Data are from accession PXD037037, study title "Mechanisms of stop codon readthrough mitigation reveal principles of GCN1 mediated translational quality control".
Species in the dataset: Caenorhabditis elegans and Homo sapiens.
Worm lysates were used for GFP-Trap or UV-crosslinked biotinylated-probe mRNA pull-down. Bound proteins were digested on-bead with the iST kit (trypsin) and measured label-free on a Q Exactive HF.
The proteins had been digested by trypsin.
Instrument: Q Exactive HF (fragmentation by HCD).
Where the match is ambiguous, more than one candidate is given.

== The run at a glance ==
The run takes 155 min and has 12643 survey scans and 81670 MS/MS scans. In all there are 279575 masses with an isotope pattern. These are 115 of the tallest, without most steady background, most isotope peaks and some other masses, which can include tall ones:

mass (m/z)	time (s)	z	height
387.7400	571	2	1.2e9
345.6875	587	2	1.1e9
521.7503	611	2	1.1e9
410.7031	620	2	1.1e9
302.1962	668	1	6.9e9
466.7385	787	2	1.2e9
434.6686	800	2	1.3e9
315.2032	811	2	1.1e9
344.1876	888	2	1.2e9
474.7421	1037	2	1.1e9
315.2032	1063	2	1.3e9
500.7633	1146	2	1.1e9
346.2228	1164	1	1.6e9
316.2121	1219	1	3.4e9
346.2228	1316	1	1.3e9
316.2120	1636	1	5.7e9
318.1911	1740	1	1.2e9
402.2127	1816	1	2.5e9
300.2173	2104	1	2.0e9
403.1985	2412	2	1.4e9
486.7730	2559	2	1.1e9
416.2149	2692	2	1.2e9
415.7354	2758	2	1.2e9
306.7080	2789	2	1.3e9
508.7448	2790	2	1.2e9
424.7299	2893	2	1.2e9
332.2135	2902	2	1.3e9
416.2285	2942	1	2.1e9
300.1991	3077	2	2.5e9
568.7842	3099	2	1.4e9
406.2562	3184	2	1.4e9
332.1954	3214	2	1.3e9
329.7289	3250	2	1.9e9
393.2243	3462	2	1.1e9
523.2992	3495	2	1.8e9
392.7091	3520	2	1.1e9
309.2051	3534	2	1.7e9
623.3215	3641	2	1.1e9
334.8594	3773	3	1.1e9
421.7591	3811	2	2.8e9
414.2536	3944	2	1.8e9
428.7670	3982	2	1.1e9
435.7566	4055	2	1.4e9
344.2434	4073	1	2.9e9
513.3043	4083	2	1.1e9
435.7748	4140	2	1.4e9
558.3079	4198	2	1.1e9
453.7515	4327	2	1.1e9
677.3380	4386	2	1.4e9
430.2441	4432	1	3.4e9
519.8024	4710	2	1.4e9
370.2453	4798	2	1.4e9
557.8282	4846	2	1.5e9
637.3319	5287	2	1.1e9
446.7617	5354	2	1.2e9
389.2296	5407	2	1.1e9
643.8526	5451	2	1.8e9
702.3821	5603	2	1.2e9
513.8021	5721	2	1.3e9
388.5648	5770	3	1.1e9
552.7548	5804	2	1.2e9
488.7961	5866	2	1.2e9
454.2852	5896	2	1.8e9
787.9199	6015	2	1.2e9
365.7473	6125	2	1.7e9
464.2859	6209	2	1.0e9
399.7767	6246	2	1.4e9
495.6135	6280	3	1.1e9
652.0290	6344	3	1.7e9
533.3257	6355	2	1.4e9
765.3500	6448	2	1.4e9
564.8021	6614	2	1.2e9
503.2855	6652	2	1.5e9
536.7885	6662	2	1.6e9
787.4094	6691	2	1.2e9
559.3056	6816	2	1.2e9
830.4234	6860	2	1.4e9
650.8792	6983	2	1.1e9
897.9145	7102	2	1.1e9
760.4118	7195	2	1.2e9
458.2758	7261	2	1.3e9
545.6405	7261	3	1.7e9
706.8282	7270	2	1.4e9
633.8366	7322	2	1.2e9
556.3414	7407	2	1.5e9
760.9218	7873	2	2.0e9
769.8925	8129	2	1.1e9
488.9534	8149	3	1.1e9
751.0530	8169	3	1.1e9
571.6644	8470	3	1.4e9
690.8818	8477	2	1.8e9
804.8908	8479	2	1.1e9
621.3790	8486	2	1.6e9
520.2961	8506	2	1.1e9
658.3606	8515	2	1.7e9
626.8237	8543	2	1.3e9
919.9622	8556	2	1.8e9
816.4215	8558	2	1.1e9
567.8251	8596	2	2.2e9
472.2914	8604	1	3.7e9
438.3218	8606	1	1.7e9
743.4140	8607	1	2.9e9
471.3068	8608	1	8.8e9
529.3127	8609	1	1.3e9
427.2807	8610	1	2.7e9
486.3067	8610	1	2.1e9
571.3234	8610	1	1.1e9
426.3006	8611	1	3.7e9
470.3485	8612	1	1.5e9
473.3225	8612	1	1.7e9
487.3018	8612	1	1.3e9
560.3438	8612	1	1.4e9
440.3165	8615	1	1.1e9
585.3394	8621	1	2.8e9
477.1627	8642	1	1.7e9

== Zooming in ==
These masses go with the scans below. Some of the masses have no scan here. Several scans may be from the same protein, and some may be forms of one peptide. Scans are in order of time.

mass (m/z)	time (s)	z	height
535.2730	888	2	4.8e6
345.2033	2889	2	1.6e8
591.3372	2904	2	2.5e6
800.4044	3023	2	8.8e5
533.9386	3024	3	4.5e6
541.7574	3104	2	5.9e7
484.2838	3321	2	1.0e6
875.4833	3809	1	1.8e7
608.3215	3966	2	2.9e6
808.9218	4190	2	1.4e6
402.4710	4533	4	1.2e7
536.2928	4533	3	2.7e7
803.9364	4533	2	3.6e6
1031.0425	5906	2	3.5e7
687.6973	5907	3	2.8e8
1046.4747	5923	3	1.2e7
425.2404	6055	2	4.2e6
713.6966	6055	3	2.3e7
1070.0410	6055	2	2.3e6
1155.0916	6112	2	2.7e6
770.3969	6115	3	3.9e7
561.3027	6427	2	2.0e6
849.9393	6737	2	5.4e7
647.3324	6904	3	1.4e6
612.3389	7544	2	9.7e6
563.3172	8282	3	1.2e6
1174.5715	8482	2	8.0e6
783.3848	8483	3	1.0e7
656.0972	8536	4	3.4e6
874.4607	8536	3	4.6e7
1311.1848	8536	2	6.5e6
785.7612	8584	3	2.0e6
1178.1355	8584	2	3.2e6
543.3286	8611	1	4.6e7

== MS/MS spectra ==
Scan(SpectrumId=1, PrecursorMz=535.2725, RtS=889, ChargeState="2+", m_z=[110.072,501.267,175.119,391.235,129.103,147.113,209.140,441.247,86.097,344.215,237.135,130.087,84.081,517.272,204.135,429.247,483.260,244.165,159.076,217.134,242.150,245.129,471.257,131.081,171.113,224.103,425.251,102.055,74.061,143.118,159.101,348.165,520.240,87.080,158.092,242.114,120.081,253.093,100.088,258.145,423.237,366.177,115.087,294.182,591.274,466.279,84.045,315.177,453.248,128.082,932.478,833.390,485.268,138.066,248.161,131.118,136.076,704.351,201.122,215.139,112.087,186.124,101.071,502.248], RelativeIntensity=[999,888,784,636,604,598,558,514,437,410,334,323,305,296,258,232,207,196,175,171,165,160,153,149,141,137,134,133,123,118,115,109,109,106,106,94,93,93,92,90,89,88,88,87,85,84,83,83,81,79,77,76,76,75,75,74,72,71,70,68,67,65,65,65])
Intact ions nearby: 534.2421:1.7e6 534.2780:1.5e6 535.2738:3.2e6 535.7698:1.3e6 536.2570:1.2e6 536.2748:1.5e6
Interpreted peaks: y1 +K (147.113), y2 +G (204.135), y5 +SND (520.240), y6 +A (591.274), y7 +I (704.351), y9 +VE (932.478), b2 +HV (237.135), b3 +E (366.177), y1-H2O (129.103), y1-NH3 (130.087), y2-H2O (186.124), b3-H2O (348.165), a2 (209.140), imm. E-H2O (84.045), imm. K-NH3 (84.081), imm. L/I (86.097), imm. E (102.055), imm. H (110.072)
Proposed sequence: HVEIASNDGK, probability 90%
Protein: Elongator complex protein 1 (elpc-1, Q9N595)

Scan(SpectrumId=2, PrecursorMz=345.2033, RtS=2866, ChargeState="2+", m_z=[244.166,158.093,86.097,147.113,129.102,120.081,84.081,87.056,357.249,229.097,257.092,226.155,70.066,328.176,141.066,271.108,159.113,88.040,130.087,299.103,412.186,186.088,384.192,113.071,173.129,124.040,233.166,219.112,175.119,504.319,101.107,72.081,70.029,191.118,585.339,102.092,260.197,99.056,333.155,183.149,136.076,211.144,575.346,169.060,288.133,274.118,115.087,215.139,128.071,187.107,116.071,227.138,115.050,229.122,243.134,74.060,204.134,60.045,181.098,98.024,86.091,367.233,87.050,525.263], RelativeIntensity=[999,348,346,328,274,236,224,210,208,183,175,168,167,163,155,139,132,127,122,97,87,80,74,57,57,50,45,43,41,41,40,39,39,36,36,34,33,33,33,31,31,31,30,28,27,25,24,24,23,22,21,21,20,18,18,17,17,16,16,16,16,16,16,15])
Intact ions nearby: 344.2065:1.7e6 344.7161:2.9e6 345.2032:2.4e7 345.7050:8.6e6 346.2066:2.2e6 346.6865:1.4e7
Interpreted peaks: no assignments
Proposed sequence: none found

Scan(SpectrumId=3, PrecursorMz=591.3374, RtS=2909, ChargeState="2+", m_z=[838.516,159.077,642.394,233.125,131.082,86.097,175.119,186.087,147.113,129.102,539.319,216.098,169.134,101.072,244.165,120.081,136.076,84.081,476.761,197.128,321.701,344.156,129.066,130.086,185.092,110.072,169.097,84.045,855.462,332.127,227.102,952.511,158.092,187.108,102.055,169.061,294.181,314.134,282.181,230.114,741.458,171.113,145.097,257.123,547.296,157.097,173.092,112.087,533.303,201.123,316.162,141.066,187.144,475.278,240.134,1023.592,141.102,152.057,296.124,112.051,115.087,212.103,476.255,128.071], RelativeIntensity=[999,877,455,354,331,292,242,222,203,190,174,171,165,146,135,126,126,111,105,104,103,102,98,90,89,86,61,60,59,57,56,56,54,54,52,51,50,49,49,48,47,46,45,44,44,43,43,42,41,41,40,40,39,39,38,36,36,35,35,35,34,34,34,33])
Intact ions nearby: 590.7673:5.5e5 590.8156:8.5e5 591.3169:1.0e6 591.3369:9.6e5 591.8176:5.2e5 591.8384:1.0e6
Interpreted peaks: y1 +R (175.119), y5 (642.394), y5 2+ (321.701), y6 +V (741.458), y7 +P (838.516), y9 +GQ (1023.592), b2 +SA (159.077), b3 +G (216.098), b4 +Q (344.156), y1-NH3 (158.092), y8-NH3 2+ (475.278), b2-H2O (141.066), a2 (131.082), a4 (316.162), internal-AG (129.066), internal-PA-CO (141.102), internal-PA (169.097), internal-PV-CO (169.134), internal-GQ (186.087), internal-PV (197.128), internal-AGQ (257.123), internal-PAL (282.181), internal-PVP (294.181), imm. Q-NH3 (84.045), imm. L/I (86.097), imm. Q (101.072), imm. R-NH3 (112.087)
Proposed sequence: SAGQPVPALK[Carboxymethyl]R, probability 70%
Protein: Large ribosomal subunit protein eL21 (rpl-21, P34334), if the peptide is right

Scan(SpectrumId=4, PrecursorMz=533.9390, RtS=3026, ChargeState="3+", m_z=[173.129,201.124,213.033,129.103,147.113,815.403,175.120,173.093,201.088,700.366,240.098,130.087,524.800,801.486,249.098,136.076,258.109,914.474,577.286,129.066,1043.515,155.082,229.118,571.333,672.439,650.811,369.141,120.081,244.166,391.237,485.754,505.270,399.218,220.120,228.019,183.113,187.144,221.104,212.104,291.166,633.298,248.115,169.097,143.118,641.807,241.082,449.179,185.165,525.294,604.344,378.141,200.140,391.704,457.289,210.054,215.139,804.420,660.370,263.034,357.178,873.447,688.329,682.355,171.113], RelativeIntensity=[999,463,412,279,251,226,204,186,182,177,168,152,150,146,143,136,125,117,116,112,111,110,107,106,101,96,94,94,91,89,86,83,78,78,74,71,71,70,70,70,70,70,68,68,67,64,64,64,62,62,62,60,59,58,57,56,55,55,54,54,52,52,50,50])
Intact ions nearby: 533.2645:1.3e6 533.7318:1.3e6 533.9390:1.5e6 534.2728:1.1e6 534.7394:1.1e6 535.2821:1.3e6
Interpreted peaks: y1 +K (147.113), y2 +P (244.166), y4 +GR (457.289), y5 +N (571.333), y7 +DE (815.403), y8 +V (914.474), y9 +E (1043.515), y11 2+ +EQ (650.811), b2 +SL (201.124), y1-H2O (129.103), y1-NH3 (130.087), y10-H2O 2+ (577.286), y11-H2O 2+ (641.807), b2-H2O (183.113), a2 (173.129), internal-VEQ (357.178)
Proposed sequence: SLVEQEVDENGRPK, probability 99%
Protein: HECT-type E3 ubiquitin transferase (eel-1, U4PBY0)

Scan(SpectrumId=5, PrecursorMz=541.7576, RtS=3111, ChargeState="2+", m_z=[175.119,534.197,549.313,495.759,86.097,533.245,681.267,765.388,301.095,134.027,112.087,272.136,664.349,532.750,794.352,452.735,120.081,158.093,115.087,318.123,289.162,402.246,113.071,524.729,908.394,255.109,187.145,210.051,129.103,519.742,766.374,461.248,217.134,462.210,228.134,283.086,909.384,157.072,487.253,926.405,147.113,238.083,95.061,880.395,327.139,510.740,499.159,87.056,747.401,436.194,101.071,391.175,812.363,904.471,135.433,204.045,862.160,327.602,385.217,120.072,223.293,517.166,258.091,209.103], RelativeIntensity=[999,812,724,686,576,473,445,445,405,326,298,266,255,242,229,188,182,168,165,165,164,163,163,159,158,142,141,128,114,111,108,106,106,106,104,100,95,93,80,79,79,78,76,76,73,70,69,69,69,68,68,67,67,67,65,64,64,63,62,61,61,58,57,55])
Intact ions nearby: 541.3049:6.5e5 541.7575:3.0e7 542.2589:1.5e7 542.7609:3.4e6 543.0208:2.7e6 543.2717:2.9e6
Interpreted peaks: y1 +R (175.119), y2 +N (289.162), y3 +L (402.246), y4 +F (549.313), y6 +TD (765.388), b2 +C[Carbamidomethyl]R[Deamidated] (318.123), b4 +TD (534.197), b5 +F (681.267), b6 +L (794.352), b7 +N (908.394), y1-NH3 (158.093), y2-NH3 (272.136), y3-NH3 (385.217), y7-H2O (904.471), y7-H2O 2+ (452.735), b2-NH3 (301.095), b4-NH3 (517.166), a3 (391.175), a7 (880.395), prec-H2O 2+ (532.750), prec-NH3 2+ (533.245), internal-LN (228.134), imm. L/I (86.097), imm. N (87.056), imm. R-NH3 (112.087), imm. F (120.081)
Proposed sequence: C[Carbamidomethyl]R[Deamidated]TDFLNR, probability 25%
Protein: Large ribosomal subunit protein eL21 (rpl-21, P34334), if the peptide is right

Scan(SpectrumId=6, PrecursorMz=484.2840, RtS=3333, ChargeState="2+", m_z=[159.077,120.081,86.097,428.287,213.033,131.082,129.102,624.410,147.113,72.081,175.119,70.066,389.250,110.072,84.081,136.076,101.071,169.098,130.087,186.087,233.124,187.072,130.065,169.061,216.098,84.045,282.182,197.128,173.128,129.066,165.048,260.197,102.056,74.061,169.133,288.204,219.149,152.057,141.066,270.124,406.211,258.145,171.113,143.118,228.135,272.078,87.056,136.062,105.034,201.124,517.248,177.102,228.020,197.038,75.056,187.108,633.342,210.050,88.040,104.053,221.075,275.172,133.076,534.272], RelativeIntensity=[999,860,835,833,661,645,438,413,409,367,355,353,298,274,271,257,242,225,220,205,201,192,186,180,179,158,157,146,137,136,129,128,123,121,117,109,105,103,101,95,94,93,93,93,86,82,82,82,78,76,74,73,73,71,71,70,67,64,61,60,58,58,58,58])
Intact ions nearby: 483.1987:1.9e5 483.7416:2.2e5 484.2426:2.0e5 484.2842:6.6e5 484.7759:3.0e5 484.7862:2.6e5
Interpreted peaks: y1 +K (147.113), y2 +L (260.197), y4 +PA (428.287), y6 +PV (624.410), b2 +SA (159.077), b3 +G (216.098), y1-H2O (129.102), y1-NH3 (130.087), b2-H2O (141.066), a2 (131.082), internal-PAL (282.182), imm. P (70.066), imm. V (72.081), imm. Q-NH3 (84.045), imm. K-NH3 (84.081), imm. L/I (86.097), imm. Q (101.071)
Proposed sequence: SAGQPVPALK, probability 99%
Protein: Large ribosomal subunit protein eL21 (rpl-21, P34334)

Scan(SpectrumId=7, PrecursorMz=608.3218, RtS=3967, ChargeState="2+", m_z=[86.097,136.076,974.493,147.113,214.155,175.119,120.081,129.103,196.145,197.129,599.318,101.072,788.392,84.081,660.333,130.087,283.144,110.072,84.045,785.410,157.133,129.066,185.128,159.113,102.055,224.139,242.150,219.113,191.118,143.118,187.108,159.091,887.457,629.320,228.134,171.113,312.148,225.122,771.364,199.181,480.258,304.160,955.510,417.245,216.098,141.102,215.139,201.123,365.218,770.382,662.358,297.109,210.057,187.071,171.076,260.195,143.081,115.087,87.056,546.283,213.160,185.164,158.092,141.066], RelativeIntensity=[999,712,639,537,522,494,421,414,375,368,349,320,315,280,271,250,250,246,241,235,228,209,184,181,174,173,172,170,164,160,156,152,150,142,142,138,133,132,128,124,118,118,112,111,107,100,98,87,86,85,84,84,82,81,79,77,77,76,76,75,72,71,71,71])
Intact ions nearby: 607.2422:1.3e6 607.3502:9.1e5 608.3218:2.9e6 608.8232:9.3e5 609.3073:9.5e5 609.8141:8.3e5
Interpreted peaks: y1 +R (175.119), y2 +E (304.160), y3 +I (417.245), y4 +E (546.283), y5 +N (660.333), y6 +Q (788.392), y7 +V (887.457), y8 +S (974.493), b2 +QL (242.150), y1-NH3 (158.092), y6-H2O (770.382), y6-NH3 (771.364), b2-H2O (224.139), b2-NH3 (225.122), a1 (101.072), a2 (214.155), prec-H2O 2+ (599.318), imm. E-H2O (84.045), imm. L/I (86.097), imm. N (87.056), imm. E (102.055)
Proposed sequence: QLSVQNEIER, probability 99%
Protein: Protein CASP (ceh-44, Q8IA98)

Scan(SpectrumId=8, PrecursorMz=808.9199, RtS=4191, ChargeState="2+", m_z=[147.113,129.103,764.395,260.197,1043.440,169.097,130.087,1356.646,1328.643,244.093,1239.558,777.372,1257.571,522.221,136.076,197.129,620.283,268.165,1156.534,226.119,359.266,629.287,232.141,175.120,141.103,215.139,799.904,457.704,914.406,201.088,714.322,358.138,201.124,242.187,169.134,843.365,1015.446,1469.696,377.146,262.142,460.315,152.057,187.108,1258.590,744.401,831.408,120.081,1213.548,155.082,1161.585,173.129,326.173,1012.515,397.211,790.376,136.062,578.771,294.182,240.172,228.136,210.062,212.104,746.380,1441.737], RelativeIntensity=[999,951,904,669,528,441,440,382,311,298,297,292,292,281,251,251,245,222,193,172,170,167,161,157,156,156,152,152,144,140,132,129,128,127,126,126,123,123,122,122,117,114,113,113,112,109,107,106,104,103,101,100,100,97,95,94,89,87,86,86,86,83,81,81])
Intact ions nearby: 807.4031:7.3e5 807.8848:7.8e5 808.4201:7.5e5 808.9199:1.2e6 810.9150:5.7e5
Interpreted peaks: y1 +K (147.113), y2 +L (260.197), y3 +V (359.266), y4 +T (460.315), b6 (714.322), b7 +E (843.365), b8 +A (914.406), b8 2+ (457.704), b9 +E (1043.440), b9 2+ (522.221), b10 +L (1156.534), b10 2+ (578.771), b11 +T (1257.571), b11 2+ (629.287), b12 +V (1356.646), y1-H2O (129.103), y1-NH3 (130.087), y2-H2O (242.187), b11-H2O (1239.558), b11-H2O 2+ (620.283), a9 (1015.446), a12 (1328.643), prec-NH3 2+ (799.904), internal-TV-CO (173.129), internal-LT-H2O (197.129), internal-EA (201.088), internal-TV (201.124), internal-LT (215.139), internal-NE (244.093)
Proposed sequence: GRNEEQEAELTVLK as its M+1 isotope, probability 99%
Protein: Protein CASP (ceh-44, Q8IA98)

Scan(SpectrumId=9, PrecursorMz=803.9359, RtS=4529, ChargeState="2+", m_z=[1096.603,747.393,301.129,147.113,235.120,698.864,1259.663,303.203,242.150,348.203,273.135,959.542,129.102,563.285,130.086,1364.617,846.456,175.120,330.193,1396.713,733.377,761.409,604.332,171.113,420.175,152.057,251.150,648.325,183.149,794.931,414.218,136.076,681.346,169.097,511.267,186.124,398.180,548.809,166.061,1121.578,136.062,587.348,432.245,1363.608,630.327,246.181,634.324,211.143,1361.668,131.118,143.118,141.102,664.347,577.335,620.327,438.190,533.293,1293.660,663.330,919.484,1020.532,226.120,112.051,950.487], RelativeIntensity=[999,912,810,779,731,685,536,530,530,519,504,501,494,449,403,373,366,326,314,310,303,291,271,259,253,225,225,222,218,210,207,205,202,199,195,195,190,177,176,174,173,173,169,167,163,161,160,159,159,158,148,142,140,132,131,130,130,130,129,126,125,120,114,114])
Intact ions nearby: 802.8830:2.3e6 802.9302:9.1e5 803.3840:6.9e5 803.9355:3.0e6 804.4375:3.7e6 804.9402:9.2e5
Interpreted peaks: y1 +K (147.113), y2 +V (246.181), y3 +G (303.203), y4 +E (432.245), y5 +T (533.293), y6 +A (604.332), y7 +E (733.377), y8 +I (846.456), y9 +L (959.542), y10 +H (1096.603), y10 2+ (548.809), y11 +Y (1259.663), y12 +H (1396.713), y12 2+ (698.864), y13 2+ +P (747.393), b2 +IP (211.143), b3 +H (348.203), b4 +Y (511.267), b5 +H (648.325), b6 +L (761.409), b12 2+ (681.346), y1-H2O (129.102), y1-NH3 (130.086), b3-H2O (330.193), a2 (183.149), a5 (620.327), prec-H2O 2+ (794.931), internal-PH (235.120), internal-HL (251.150), internal-HY-CO (273.135), internal-HY (301.129), internal-PHY (398.180), internal-HYH (438.190), imm. Y (136.076)
Proposed sequence: IPHYHLIEATEGVK, probability 99%
Protein: Omega-3 fatty acid desaturase fat-1 (fat-1, Q9NEQ0)

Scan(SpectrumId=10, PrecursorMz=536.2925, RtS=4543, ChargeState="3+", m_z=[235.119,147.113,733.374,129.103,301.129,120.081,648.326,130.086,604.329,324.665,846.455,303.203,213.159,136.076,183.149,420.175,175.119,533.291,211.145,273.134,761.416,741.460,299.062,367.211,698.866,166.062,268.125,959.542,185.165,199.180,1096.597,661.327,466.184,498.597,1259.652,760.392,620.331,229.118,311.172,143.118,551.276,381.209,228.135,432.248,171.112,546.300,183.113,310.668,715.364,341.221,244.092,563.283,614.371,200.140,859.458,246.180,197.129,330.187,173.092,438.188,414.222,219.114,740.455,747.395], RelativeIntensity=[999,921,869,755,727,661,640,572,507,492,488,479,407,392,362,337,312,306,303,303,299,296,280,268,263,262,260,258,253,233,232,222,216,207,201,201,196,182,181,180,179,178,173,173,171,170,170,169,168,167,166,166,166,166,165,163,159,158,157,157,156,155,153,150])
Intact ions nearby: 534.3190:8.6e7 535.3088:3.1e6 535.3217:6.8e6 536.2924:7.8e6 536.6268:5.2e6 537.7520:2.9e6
Same neutral mass as scan 9, at another charge and at about the same time. Shared peaks include scan 9's y6, y7, y8, y9, y10, y11, y12 2+ and y13 2+.
Interpreted peaks: y1 +K (147.113), y2 +V (246.180), y3 +G (303.203), y4 +E (432.248), y5 +T (533.291), y6 +A (604.329), y7 +E (733.374), y8 +I (846.455), y9 +L (959.542), y10 +H (1096.597), y11 +Y (1259.652), y12 2+ +H (698.866), y13 2+ +P (747.395), y13 3+ (498.597), b2 +IP (211.145), b5 +HYH (648.326), b5 2+ (324.665), b6 +L (761.416), b6 2+ (381.209), y1-H2O (129.103), y1-NH3 (130.086), y7-H2O (715.364), b3-H2O (330.187), a2 (183.149), a5 (620.331), internal-AT (173.092), internal-PH (235.119), internal-HY-CO (273.134), internal-HY (301.129), internal-HYH (438.188), internal-HYHL (551.276), imm. Y (136.076)
Proposed sequence: IPHYHLIEATEGVK, probability 99%
Protein: Omega-3 fatty acid desaturase fat-1 (fat-1, Q9NEQ0)

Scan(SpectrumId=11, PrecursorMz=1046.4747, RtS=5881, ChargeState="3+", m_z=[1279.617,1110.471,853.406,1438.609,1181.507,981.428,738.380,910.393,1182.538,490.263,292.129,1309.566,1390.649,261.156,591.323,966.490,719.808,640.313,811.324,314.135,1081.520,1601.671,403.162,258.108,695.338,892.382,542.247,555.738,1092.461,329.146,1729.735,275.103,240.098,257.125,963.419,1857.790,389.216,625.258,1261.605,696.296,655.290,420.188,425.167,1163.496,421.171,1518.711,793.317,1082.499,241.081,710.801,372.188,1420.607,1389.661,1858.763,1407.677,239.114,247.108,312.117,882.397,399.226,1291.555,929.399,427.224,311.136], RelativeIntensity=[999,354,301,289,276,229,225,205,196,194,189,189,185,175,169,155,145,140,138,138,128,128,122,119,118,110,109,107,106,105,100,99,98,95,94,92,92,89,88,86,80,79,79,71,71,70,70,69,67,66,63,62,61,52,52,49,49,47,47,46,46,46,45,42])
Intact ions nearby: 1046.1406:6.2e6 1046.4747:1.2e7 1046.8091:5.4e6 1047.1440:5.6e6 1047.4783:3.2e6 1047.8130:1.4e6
Interpreted peaks: no assignments
Proposed sequence: unassigned
Seems to contain ions of: EETGAHADVAEAQEYQQPTDIDFTTQGGK (3+, m/z 1046.14): y3 (261.156), y4 (389.216), y5 (490.263), b6 (625.258), b7 (696.296), y7 (738.380), b8 (811.324), y8 (853.406), b9 (910.393), y9 (966.490), b10 (981.428), y10 (1081.520), b11 (1110.471), b12 (1181.507), y12 (1279.617), b13 (1309.566), y13 (1407.677), b14 (1438.609), b15 (1601.671), b16 (1729.735), b17 (1857.790)

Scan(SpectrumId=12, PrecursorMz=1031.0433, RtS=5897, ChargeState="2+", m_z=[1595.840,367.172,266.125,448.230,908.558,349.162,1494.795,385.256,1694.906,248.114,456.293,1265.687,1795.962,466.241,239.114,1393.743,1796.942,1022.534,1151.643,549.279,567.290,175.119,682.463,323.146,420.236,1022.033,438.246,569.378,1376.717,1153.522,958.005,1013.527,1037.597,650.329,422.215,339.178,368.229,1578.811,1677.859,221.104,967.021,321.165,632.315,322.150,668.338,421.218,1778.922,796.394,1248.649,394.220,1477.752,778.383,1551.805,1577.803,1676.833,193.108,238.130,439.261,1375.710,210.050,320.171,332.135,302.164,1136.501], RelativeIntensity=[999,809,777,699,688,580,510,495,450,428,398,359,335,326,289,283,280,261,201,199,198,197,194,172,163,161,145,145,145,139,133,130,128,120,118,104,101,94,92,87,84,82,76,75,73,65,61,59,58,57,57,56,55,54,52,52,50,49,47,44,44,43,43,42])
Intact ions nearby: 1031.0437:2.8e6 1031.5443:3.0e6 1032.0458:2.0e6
Interpreted peaks: y1 +R (175.119), y3 +PL (385.256), y4 +A (456.293), y5 +L (569.378), y6 +L (682.463), y8 +PE (908.558), y9 +E (1037.597), y10 +N (1151.643), y11 +N (1265.687), y12 +Q (1393.743), y13 +T (1494.795), y14 +T (1595.840), y15 +V (1694.906), y16 +T (1795.962), b3 +GAH (266.125), b4 +T (367.172), b5 +V (466.241), b6 +T (567.290), b7 +T (668.338), b8 +Q (796.394), b11 +NNE (1153.522), b16 (1676.833), y3-NH3 (368.229), y11-NH3 (1248.649), y12-NH3 (1376.717), y14-NH3 (1578.811), y16-NH3 (1778.922), y17-H2O 2+ (958.005), b3-H2O (248.114), b4-H2O (349.162), b5-H2O (448.230), b6-H2O (549.279), b7-H2O (650.329), b8-H2O (778.383), b11-NH3 (1136.501), a3 (238.130), a4 (339.178), a5 (438.246), prec-H2O 2+ (1022.033), prec-NH3 2+ (1022.534), internal-HT-H2O (221.104), internal-HT (239.114)
Proposed sequence: GAHTVTTQNNEPELLAPLR, probability 99%
Protein: Large ribosomal subunit protein eL21 (rpl-21, P34334)

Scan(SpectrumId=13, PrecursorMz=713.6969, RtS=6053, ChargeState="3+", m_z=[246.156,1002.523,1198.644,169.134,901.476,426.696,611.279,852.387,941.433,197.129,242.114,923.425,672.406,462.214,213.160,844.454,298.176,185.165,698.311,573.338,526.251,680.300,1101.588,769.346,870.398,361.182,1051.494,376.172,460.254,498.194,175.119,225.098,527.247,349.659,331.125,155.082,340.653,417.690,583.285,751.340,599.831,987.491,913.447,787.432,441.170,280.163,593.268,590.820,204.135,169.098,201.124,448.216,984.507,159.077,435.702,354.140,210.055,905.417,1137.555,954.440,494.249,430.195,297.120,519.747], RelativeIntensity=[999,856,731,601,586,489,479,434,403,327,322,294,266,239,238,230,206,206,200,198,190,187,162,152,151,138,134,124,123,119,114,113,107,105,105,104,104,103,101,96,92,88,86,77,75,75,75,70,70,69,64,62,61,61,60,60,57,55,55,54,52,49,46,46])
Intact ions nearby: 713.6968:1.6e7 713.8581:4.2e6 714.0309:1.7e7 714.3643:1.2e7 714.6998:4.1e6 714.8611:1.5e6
Interpreted peaks: y1 +R (175.119), y2 +A (246.156), y3 +D (361.182), y4 +V (460.254), y5 +L (573.338), y6 +V (672.406), y7 +D (787.432), y8 +G (844.454), y9 +G (901.476), y10 +T (1002.523), y11 +V (1101.588), y12 +P (1198.644), y12 2+ (599.831), b2 +HS (225.098), b4 +SE (441.170), b5 +G (498.194), b6 +L (611.279), b7 +S (698.311), b7 2+ (349.659), b8 +A (769.346), b9 +T (870.398), b9 2+ (435.702), b10 +A (941.433), b11 2+ +P (519.747), b12 +V (1137.555), y10-H2O (984.507), y12-H2O 2+ (590.820), b6-H2O (593.268), b7-H2O (680.300), b7-H2O 2+ (340.653), b8-H2O (751.340), b8-H2O 2+ (376.172), b9-H2O (852.387), b9-H2O 2+ (426.696), b10-H2O (923.425), b10-H2O 2+ (462.214), a6 (583.285), internal-SA (159.077), internal-AP (169.098), internal-PV-CO (169.134), internal-VL-CO (185.165), internal-PV (197.129), internal-LS (201.124), internal-VL (213.160), internal-PVT (298.176), internal-TGGD (331.125), internal-PVTGGD (527.247)
Proposed sequence: HSSEGLSATAPVTGGDVLVDAR, probability 99%
Protein: Omega-3 fatty acid desaturase fat-1 (fat-1, Q9NEQ0)

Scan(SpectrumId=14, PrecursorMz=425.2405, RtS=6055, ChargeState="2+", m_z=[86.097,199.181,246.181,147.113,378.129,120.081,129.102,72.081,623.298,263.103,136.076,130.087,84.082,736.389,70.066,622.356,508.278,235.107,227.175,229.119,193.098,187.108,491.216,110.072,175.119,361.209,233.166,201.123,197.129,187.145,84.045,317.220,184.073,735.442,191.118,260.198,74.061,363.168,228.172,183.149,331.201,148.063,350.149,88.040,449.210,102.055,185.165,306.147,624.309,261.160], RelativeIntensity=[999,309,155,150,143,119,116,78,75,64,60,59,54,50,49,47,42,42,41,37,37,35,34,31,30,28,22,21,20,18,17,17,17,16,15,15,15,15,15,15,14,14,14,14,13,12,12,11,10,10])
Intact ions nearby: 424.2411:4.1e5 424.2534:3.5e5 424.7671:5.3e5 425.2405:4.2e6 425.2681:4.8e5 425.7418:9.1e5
Interpreted peaks: y1 +K (147.113), y2 +V (246.181), y3 +D (361.209), y4 +F (508.278), y5 +D (623.298), y6 +L (736.389), b2 +LL (227.175), y1-H2O (129.102), y1-NH3 (130.087), y2-H2O (228.172), a2 (199.181), internal-LD-CO (201.123), internal-LD (229.119), internal-DF-CO (235.107), internal-DF (263.103), internal-DFD (378.129), internal-LDFD (491.216), imm. V (72.081), imm. K-NH3 (84.082), imm. L/I (86.097), imm. D (88.040), imm. F (120.081)
Proposed sequence: LLDFDVK, probability 99%
Protein: HECT-type E3 ubiquitin transferase (eel-1, U4PBY0)

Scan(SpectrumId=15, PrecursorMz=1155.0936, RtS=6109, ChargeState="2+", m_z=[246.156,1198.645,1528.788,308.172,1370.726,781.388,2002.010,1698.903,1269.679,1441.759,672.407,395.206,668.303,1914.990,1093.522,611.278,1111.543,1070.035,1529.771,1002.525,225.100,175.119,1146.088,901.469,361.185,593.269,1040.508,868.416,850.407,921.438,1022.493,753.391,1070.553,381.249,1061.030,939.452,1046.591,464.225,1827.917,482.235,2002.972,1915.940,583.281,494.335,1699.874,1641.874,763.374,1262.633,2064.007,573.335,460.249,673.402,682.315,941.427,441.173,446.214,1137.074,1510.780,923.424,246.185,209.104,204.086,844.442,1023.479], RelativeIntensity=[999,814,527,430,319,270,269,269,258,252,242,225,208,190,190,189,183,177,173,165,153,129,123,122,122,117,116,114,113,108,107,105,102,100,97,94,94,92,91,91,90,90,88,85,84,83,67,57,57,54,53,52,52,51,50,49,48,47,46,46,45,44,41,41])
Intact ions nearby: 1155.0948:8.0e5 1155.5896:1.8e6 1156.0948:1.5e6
Relative to scan 13, the neutral mass is about 170.10 Da heavier. The peaks in common include that scan's y3, y4, y5, y6, y8, y9, y10 and y12. Moved by the same mass: that scan's b2 to 395.206 (b4 here), b4 to 611.278 (b6 here), b5 to 668.303 (b7 here), b6 to 781.388 (b8 here), b7 to 868.416 (b9 here).
Interpreted peaks: y1 +R (175.119), y2 +A (246.156), y3 +D (361.185), y4 +V (460.249), y5 +L (573.335), y6 +V (672.407), y8 +GD (844.442), y9 +G (901.469), y10 +T (1002.525), y12 +PV (1198.645), y13 +A (1269.679), y14 +T (1370.726), y15 +A (1441.759), y16 +S (1528.788), y17 +L (1641.874), y18 +G (1698.903), y19 +E (1827.917), y20 +S (1914.990), y21 +S (2002.010), y22 2+ +H (1070.035), b3 +VAH (308.172), b4 +S (395.206), b5 +S (482.235), b6 +E (611.278), b7 +G (668.303), b8 +L (781.388), b9 +S (868.416), b10 +A (939.452), b11 +T (1040.508), b12 +A (1111.543), b22 (2064.007), y16-H2O (1510.780), y22-H2O 2+ (1061.030), b5-H2O (464.225), b6-H2O (593.269), b8-H2O (763.374), b9-H2O (850.407), b10-H2O (921.438), b11-H2O (1022.493), b12-H2O (1093.522), a6 (583.281), a8 (753.391), prec-H2O 2+ (1146.088), internal-AH (209.104), internal-HS (225.100), internal-HSSE (441.173)
Proposed sequence: VAHSSEGLSATAPVTGGDVLVDAR, probability 99%
Protein: Omega-3 fatty acid desaturase fat-1 (fat-1, Q9NEQ0)

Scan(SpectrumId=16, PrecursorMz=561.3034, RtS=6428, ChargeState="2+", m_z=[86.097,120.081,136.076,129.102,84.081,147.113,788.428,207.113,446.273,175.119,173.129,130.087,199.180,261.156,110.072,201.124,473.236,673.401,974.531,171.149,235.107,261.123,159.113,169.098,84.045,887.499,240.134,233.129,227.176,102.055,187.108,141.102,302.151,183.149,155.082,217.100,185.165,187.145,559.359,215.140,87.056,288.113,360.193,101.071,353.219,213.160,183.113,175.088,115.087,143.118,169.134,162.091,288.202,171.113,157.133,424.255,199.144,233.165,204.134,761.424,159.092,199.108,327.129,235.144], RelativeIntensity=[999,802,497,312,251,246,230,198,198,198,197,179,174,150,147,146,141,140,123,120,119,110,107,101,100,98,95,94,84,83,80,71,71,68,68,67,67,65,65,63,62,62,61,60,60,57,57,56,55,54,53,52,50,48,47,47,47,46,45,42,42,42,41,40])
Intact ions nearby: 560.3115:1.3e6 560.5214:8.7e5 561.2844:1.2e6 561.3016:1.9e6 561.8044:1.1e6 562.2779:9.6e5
Interpreted peaks: y1 +R (175.119), y2 +L (288.202), y4 +GT (446.273), y5 +L (559.359), y6 +N (673.401), y7 +D (788.428), y8 +V (887.499), y9 +S (974.531), b2 +FS (235.107), b2-H2O (217.100), a2 (207.113), imm. L/I (86.097), imm. N (87.056), imm. F (120.081)
Proposed sequence: FSVDNLGTLR, probability 99%
Protein: Hemicentin (him-4, G5EG33)

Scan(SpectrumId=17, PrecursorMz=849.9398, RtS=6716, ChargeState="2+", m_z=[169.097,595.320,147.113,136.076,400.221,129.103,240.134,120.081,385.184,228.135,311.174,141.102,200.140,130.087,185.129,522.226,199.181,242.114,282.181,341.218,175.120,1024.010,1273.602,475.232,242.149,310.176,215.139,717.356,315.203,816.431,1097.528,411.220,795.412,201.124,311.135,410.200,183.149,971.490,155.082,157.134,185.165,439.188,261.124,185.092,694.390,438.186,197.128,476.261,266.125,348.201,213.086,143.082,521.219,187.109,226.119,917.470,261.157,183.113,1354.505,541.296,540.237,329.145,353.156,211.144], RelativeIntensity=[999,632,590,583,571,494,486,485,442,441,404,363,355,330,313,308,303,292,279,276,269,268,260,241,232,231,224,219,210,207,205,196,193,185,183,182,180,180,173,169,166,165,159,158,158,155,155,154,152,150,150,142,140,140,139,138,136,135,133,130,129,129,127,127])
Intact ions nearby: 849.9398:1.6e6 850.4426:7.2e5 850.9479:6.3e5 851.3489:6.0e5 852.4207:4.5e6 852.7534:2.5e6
Interpreted peaks: y1 +K (147.113), y3 +PA (315.203), y4 +C[Carbamidomethyl] (475.232), y6 +LE (717.356), y7 +V (816.431), y11 (1273.602), b2 +IA (185.129), y1-H2O (129.103), y1-NH3 (130.087), y2-H2O (200.140), y2-NH3 (201.124), a2 (157.134)
Proposed sequence: IALQNDDIVLEC[Carbamidomethyl]PAK, probability 99%
Protein: Hemicentin (him-4, G5EG33)

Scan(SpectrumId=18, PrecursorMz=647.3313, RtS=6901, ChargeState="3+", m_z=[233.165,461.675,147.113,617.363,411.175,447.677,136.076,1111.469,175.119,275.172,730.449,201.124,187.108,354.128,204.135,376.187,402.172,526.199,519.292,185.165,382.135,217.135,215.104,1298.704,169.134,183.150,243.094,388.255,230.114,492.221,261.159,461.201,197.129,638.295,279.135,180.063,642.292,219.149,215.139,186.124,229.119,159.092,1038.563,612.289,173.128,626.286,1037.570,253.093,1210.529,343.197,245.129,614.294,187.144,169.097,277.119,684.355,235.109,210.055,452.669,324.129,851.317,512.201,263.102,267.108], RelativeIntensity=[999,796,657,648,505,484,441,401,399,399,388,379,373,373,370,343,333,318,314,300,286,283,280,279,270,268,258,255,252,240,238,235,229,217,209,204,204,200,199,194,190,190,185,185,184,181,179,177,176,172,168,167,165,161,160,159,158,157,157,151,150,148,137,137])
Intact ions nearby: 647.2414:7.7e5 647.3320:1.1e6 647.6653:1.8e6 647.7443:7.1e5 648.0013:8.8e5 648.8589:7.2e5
Interpreted peaks: y1 +K (147.113), y2 +G (204.135), y3 +A (275.172), y4 +L (388.255), y6 +TQ (617.363), y7 +I (730.449), y13 (1298.704), b2 +FL (261.159), b3 +N[Deamidated] (376.187), b5 +EH (642.292), b10 (1111.469), b11 +V (1210.529), y2-H2O (186.124), y2-NH3 (187.108), a2 (233.165), a5 (614.294), internal-ITQ (343.197), internal-N[Deamidated]EH (382.135)
Proposed sequence: FLN[Deamidated]EHPGGEEVITQLAGK, probability 98%
Protein: Cytochrome b5 heme-binding domain-containing protein (cytb-5.2, O01816)

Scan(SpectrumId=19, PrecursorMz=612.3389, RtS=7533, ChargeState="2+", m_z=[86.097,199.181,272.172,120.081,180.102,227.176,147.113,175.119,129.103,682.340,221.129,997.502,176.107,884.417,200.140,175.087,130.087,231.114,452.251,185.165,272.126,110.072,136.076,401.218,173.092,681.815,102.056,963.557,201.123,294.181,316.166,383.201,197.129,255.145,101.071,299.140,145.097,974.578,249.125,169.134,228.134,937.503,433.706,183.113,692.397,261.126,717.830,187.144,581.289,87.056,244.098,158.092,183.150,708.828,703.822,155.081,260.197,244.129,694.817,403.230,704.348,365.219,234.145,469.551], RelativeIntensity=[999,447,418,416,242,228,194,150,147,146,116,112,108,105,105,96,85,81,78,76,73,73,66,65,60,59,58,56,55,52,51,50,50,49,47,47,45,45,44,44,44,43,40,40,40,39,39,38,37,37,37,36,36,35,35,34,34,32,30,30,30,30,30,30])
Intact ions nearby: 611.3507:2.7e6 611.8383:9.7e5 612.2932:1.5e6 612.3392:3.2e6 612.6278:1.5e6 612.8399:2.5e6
Interpreted peaks: y1 +K (147.113), y2 +I (260.197), y6 (692.397), y9 +SAI (963.557), b2 +LM[Oxidation] (261.126), y1-H2O (129.103), y1-NH3 (130.087), b2-CH4SO (197.129), imm. L/I (86.097), imm. E (102.056), imm. F (120.081)
Proposed sequence: LM[Oxidation]SAIVGEFIK, probability 90%
Protein: HECT-type E3 ubiquitin transferase (eel-1, U4PBY0)

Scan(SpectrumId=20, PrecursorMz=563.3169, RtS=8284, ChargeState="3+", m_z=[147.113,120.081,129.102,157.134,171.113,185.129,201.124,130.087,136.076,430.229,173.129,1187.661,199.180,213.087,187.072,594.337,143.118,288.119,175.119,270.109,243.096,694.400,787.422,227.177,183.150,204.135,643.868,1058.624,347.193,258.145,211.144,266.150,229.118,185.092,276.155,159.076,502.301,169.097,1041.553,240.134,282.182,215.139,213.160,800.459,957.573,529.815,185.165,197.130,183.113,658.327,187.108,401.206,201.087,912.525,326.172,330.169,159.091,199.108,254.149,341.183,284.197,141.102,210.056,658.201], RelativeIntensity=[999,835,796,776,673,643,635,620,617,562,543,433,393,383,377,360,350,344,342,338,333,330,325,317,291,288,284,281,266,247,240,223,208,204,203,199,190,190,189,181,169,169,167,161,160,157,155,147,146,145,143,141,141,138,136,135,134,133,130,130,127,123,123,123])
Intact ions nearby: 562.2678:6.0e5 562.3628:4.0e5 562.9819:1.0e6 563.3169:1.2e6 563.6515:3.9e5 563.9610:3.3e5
Interpreted peaks: y1 +K (147.113), y2 +E (276.155), y3 +A (347.193), y8 (957.573), y9 +T (1058.624), y9 2+ (529.815), y10 +E (1187.661), y10 2+ (594.337), y11 2+ +V (643.868), y12 2+ +T (694.400), y14 2+ +GE (787.422), b2 +LG (171.113), b4 +ET (401.206), y1-H2O (129.102), y1-NH3 (130.087), y2-H2O (258.145), y3-NH3 (330.169), a2 (143.118), internal-GET-H2O (270.109), internal-GET (288.119)
Proposed sequence: LGETVETLDRLLAEK as its M+1 isotope, probability 99%
Protein: Protein CASP (ceh-44, Q8IA98)

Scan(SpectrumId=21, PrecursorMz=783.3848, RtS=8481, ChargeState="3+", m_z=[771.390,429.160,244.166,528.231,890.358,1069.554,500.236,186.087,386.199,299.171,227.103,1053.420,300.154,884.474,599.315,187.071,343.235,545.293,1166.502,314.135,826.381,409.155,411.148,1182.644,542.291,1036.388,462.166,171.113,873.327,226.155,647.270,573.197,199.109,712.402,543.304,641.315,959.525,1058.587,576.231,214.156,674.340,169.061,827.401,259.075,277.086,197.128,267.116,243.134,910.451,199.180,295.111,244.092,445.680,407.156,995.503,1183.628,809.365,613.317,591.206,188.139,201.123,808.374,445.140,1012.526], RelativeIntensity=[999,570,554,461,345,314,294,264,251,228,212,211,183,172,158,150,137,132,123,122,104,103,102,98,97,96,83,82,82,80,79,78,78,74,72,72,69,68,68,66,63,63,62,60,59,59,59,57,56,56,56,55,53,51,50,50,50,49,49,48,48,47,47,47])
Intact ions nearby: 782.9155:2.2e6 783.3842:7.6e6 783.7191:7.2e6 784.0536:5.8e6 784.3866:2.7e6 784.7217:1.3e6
Interpreted peaks: y2 +PK (244.166), y3 +V (343.235), y5 +SD (545.293), y6 +E (674.340), y7 +P (771.390), y7 2+ (386.199), y8 +L (884.474), y9 +Q (1012.526), y10 +G (1069.554), y11 +I (1182.644), b2 +DA (187.071), b3 +I (300.154), b5 +EM[Oxidation] (576.231), b6 +A (647.270), b8 +NE (890.358), b9 +Y (1053.420), b10 +L (1166.502), y2-H2O (226.155), y9-NH3 (995.503), b2-H2O (169.061), b8-NH3 (873.327), b9-NH3 (1036.388), internal-IG (171.113), internal-AN (186.087), internal-VP (197.128), internal-PE-CO (199.109), internal-PE (227.103), internal-IE (243.134), internal-NE (244.092), internal-EM[Oxidation]-H2O (259.075), internal-EM[Oxidation] (277.086), internal-IGQ (299.171), internal-PES (314.135), internal-NEY (407.156), internal-PESD (429.160), internal-EM[Oxidation]AN (462.166), internal-PESDV (528.231)
Proposed sequence: DAIEM[Oxidation]ANEYLIGQLPESDVPK, probability 99%
Protein: Cytochrome b5 heme-binding domain-containing protein (cytb-5.2, O01816)

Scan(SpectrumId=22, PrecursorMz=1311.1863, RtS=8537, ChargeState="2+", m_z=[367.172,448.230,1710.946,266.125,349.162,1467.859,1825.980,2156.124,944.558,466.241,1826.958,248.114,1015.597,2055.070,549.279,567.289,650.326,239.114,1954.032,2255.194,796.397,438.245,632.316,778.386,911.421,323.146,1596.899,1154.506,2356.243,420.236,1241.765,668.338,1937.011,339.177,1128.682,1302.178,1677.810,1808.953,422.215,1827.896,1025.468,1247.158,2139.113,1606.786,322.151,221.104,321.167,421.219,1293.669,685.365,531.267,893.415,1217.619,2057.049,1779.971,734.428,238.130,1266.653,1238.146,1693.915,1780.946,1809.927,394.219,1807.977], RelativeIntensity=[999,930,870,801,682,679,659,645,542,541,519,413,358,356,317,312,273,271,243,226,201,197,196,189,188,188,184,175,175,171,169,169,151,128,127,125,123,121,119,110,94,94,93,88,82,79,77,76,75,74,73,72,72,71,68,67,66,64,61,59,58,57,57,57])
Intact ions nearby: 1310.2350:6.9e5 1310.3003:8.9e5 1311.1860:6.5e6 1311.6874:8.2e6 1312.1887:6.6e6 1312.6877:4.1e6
Compared with scan 12, the neutral mass is about 560.29 Da heavier. The peaks in common include scan 12's b3, b4, b5, b6, b7 and b8. Shifted by that mass: that scan's y11 to 1825.980 (y16 here), y12 to 1954.032 (y17 here), y13 to 2055.070 (y18 here), y14 to 2156.124 (y19 here), y15 to 2255.194 (y20 here).
Interpreted peaks: y6 (734.428), y8 +PL (944.558), y9 +A (1015.597), y10 +L (1128.682), y11 +L (1241.765), y13 +PE (1467.859), y14 +E (1596.899), y15 +N (1710.946), y16 +N[Deamidated] (1825.980), y17 +Q (1954.032), y18 +T (2055.070), y19 +T (2156.124), y20 +V (2255.194), y21 +T (2356.243), y22 2+ +H (1247.158), b3 +GAH (266.125), b4 +T (367.172), b5 +V (466.241), b6 +T (567.289), b7 +T (668.338), b8 +Q (796.397), b9 +N[Deamidated] (911.421), b10 +N (1025.468), b11 +E (1154.506), b15 (1606.786), b16 +A (1677.810), b23 2+ (1266.653), y15-NH3 (1693.915), y16-H2O (1807.977), y16-NH3 (1808.953), y17-NH3 (1937.011), y19-NH3 (2139.113), y22-H2O 2+ (1238.146), b3-H2O (248.114), b4-H2O (349.162), b5-H2O (448.230), b6-H2O (549.279), b7-H2O (650.326), b8-H2O (778.386), b9-H2O (893.415), a3 (238.130), a4 (339.177), a5 (438.245), prec-H2O 2+ (1302.178), internal-HT-H2O (221.104), internal-HT (239.114)
Proposed sequence: GAHTVTTQN[Deamidated]NEPELLAPLRFEIVA, probability 99%
Protein: Large ribosomal subunit protein eL21 (rpl-21, P34334)

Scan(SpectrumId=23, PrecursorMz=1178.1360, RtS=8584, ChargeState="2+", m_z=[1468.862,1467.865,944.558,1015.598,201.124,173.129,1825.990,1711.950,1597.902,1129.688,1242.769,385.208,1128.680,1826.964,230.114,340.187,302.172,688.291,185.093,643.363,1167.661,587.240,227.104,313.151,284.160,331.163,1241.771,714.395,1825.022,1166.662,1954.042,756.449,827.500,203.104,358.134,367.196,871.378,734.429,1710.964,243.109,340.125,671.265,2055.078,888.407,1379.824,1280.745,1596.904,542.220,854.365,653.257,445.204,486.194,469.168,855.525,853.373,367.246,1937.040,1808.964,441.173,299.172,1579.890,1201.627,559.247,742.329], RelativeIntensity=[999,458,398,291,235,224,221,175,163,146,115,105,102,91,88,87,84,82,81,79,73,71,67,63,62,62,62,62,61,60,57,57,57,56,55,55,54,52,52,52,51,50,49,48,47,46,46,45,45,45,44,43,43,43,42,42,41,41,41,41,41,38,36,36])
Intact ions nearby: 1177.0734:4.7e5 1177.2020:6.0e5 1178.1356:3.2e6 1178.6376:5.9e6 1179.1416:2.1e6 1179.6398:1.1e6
Relative to scan 22, the neutral mass is about 266.10 Da lighter. Shared peaks include that scan's y6, y8, y9, y10, y11, y13 and y14. Shifted by that mass: scan 22's b11 to 888.407 (b8 here).
Interpreted peaks: y6 (734.429), y8 +PL (944.558), y9 +A (1015.598), y10 +L (1128.680), y11 +L (1241.771), y13 +PE (1467.865), y14 +E (1596.904), b2 +TV (201.124), b3 +T (302.172), b8 (888.407), y14-NH3 (1579.890), b3-H2O (284.160), b4-H2O (385.208), b8-NH3 (871.378), a2 (173.129), internal-TTQ-H2O (313.151), internal-TTQ (331.163), internal-NNE-H2O (340.125), internal-PEL (340.187), internal-NNE (358.134), internal-PLR (367.246), internal-TTQN (445.204), internal-QNNE (486.194), internal-PLRFE (643.363)
Proposed sequence: TVTTQNNEPELLAPLRFEIVA, probability 99%
Protein: Large ribosomal subunit protein eL21 (rpl-21, P34334)

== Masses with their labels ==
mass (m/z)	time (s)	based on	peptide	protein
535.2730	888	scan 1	HVEIASNDGK	elpc-1
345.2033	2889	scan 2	unknown	-
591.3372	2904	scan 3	SAGQPVPALK[Carboxymethyl]R (uncertain)	rpl-21, if the peptide is right
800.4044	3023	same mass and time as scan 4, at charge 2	SLVEQEVDENGRPK	eel-1
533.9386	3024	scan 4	SLVEQEVDENGRPK	eel-1
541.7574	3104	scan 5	C[Carbamidomethyl]R[Deamidated]TDFLNR (only a guess)	rpl-21, if the peptide is right
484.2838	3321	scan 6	SAGQPVPALK	rpl-21
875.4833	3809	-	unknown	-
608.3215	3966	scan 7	QLSVQNEIER	ceh-44
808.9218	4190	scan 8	GRNEEQEAELTVLK as its M+1 isotope	ceh-44
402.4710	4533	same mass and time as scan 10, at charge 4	IPHYHLIEATEGVK	fat-1
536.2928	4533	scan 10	IPHYHLIEATEGVK	fat-1
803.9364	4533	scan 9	IPHYHLIEATEGVK	fat-1
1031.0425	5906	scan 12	GAHTVTTQNNEPELLAPLR	rpl-21
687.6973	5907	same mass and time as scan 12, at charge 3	GAHTVTTQNNEPELLAPLR	rpl-21
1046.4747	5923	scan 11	unknown	-
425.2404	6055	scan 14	LLDFDVK	eel-1
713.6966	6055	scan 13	HSSEGLSATAPVTGGDVLVDAR	fat-1
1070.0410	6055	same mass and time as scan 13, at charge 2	HSSEGLSATAPVTGGDVLVDAR	fat-1
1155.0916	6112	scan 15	VAHSSEGLSATAPVTGGDVLVDAR	fat-1
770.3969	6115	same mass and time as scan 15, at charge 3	VAHSSEGLSATAPVTGGDVLVDAR	fat-1
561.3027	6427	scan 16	FSVDNLGTLR	him-4
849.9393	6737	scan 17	IALQNDDIVLEC[Carbamidomethyl]PAK	him-4
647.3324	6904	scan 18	FLN[Deamidated]EHPGGEEVITQLAGK	cytb-5.2
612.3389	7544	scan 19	LM[Oxidation]SAIVGEFIK	eel-1
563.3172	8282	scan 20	LGETVETLDRLLAEK as its M+1 isotope	ceh-44
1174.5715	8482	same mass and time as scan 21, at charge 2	DAIEM[Oxidation]ANEYLIGQLPESDVPK	cytb-5.2
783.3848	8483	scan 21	DAIEM[Oxidation]ANEYLIGQLPESDVPK	cytb-5.2
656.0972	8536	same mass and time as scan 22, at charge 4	GAHTVTTQN[Deamidated]NEPELLAPLRFEIVA	rpl-21
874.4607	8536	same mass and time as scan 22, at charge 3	GAHTVTTQN[Deamidated]NEPELLAPLRFEIVA	rpl-21
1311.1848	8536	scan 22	GAHTVTTQN[Deamidated]NEPELLAPLRFEIVA	rpl-21
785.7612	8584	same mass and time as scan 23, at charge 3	TVTTQNNEPELLAPLRFEIVA	rpl-21
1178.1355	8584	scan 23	TVTTQNNEPELLAPLRFEIVA	rpl-21
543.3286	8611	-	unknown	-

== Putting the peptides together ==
- Scans 4, 14 and 19: 3 peptides of HECT-type E3 ubiquitin transferase (eel-1, U4PBY0). These scans cover residues 974-984, 1666-1679 and 3796-3802 of its 4185 residues.
- Scans 6, 12, 22 and 23: 4 peptides of Large ribosomal subunit protein eL21 (rpl-21, P34334). These scans cover residues 121-130 and 138-161 of its 161 residues. Scans 3 and 5 may belong here too.
- Scans 7, 8 and 20: 3 peptides of Protein CASP (ceh-44, Q8IA98). These scans cover residues 374-388, 408-421 and 499-508 of its 621 residues.
- Scans 9, 10, 13 and 15: 3 peptides of Omega-3 fatty acid desaturase fat-1 (fat-1, Q9NEQ0). These scans cover residues 2-25 and 333-346 of its 402 residues.
- Scans 16 and 17: 2 peptides of Hemicentin (him-4, G5EG33). These scans cover residues 1189-1203 and 1318-1327 of its 5198 residues.
- Scans 18 and 21: 2 peptides of Cytochrome b5 heme-binding domain-containing protein (cytb-5.2, O01816). These scans cover residues 38-55 and 69-89 of its 141 residues.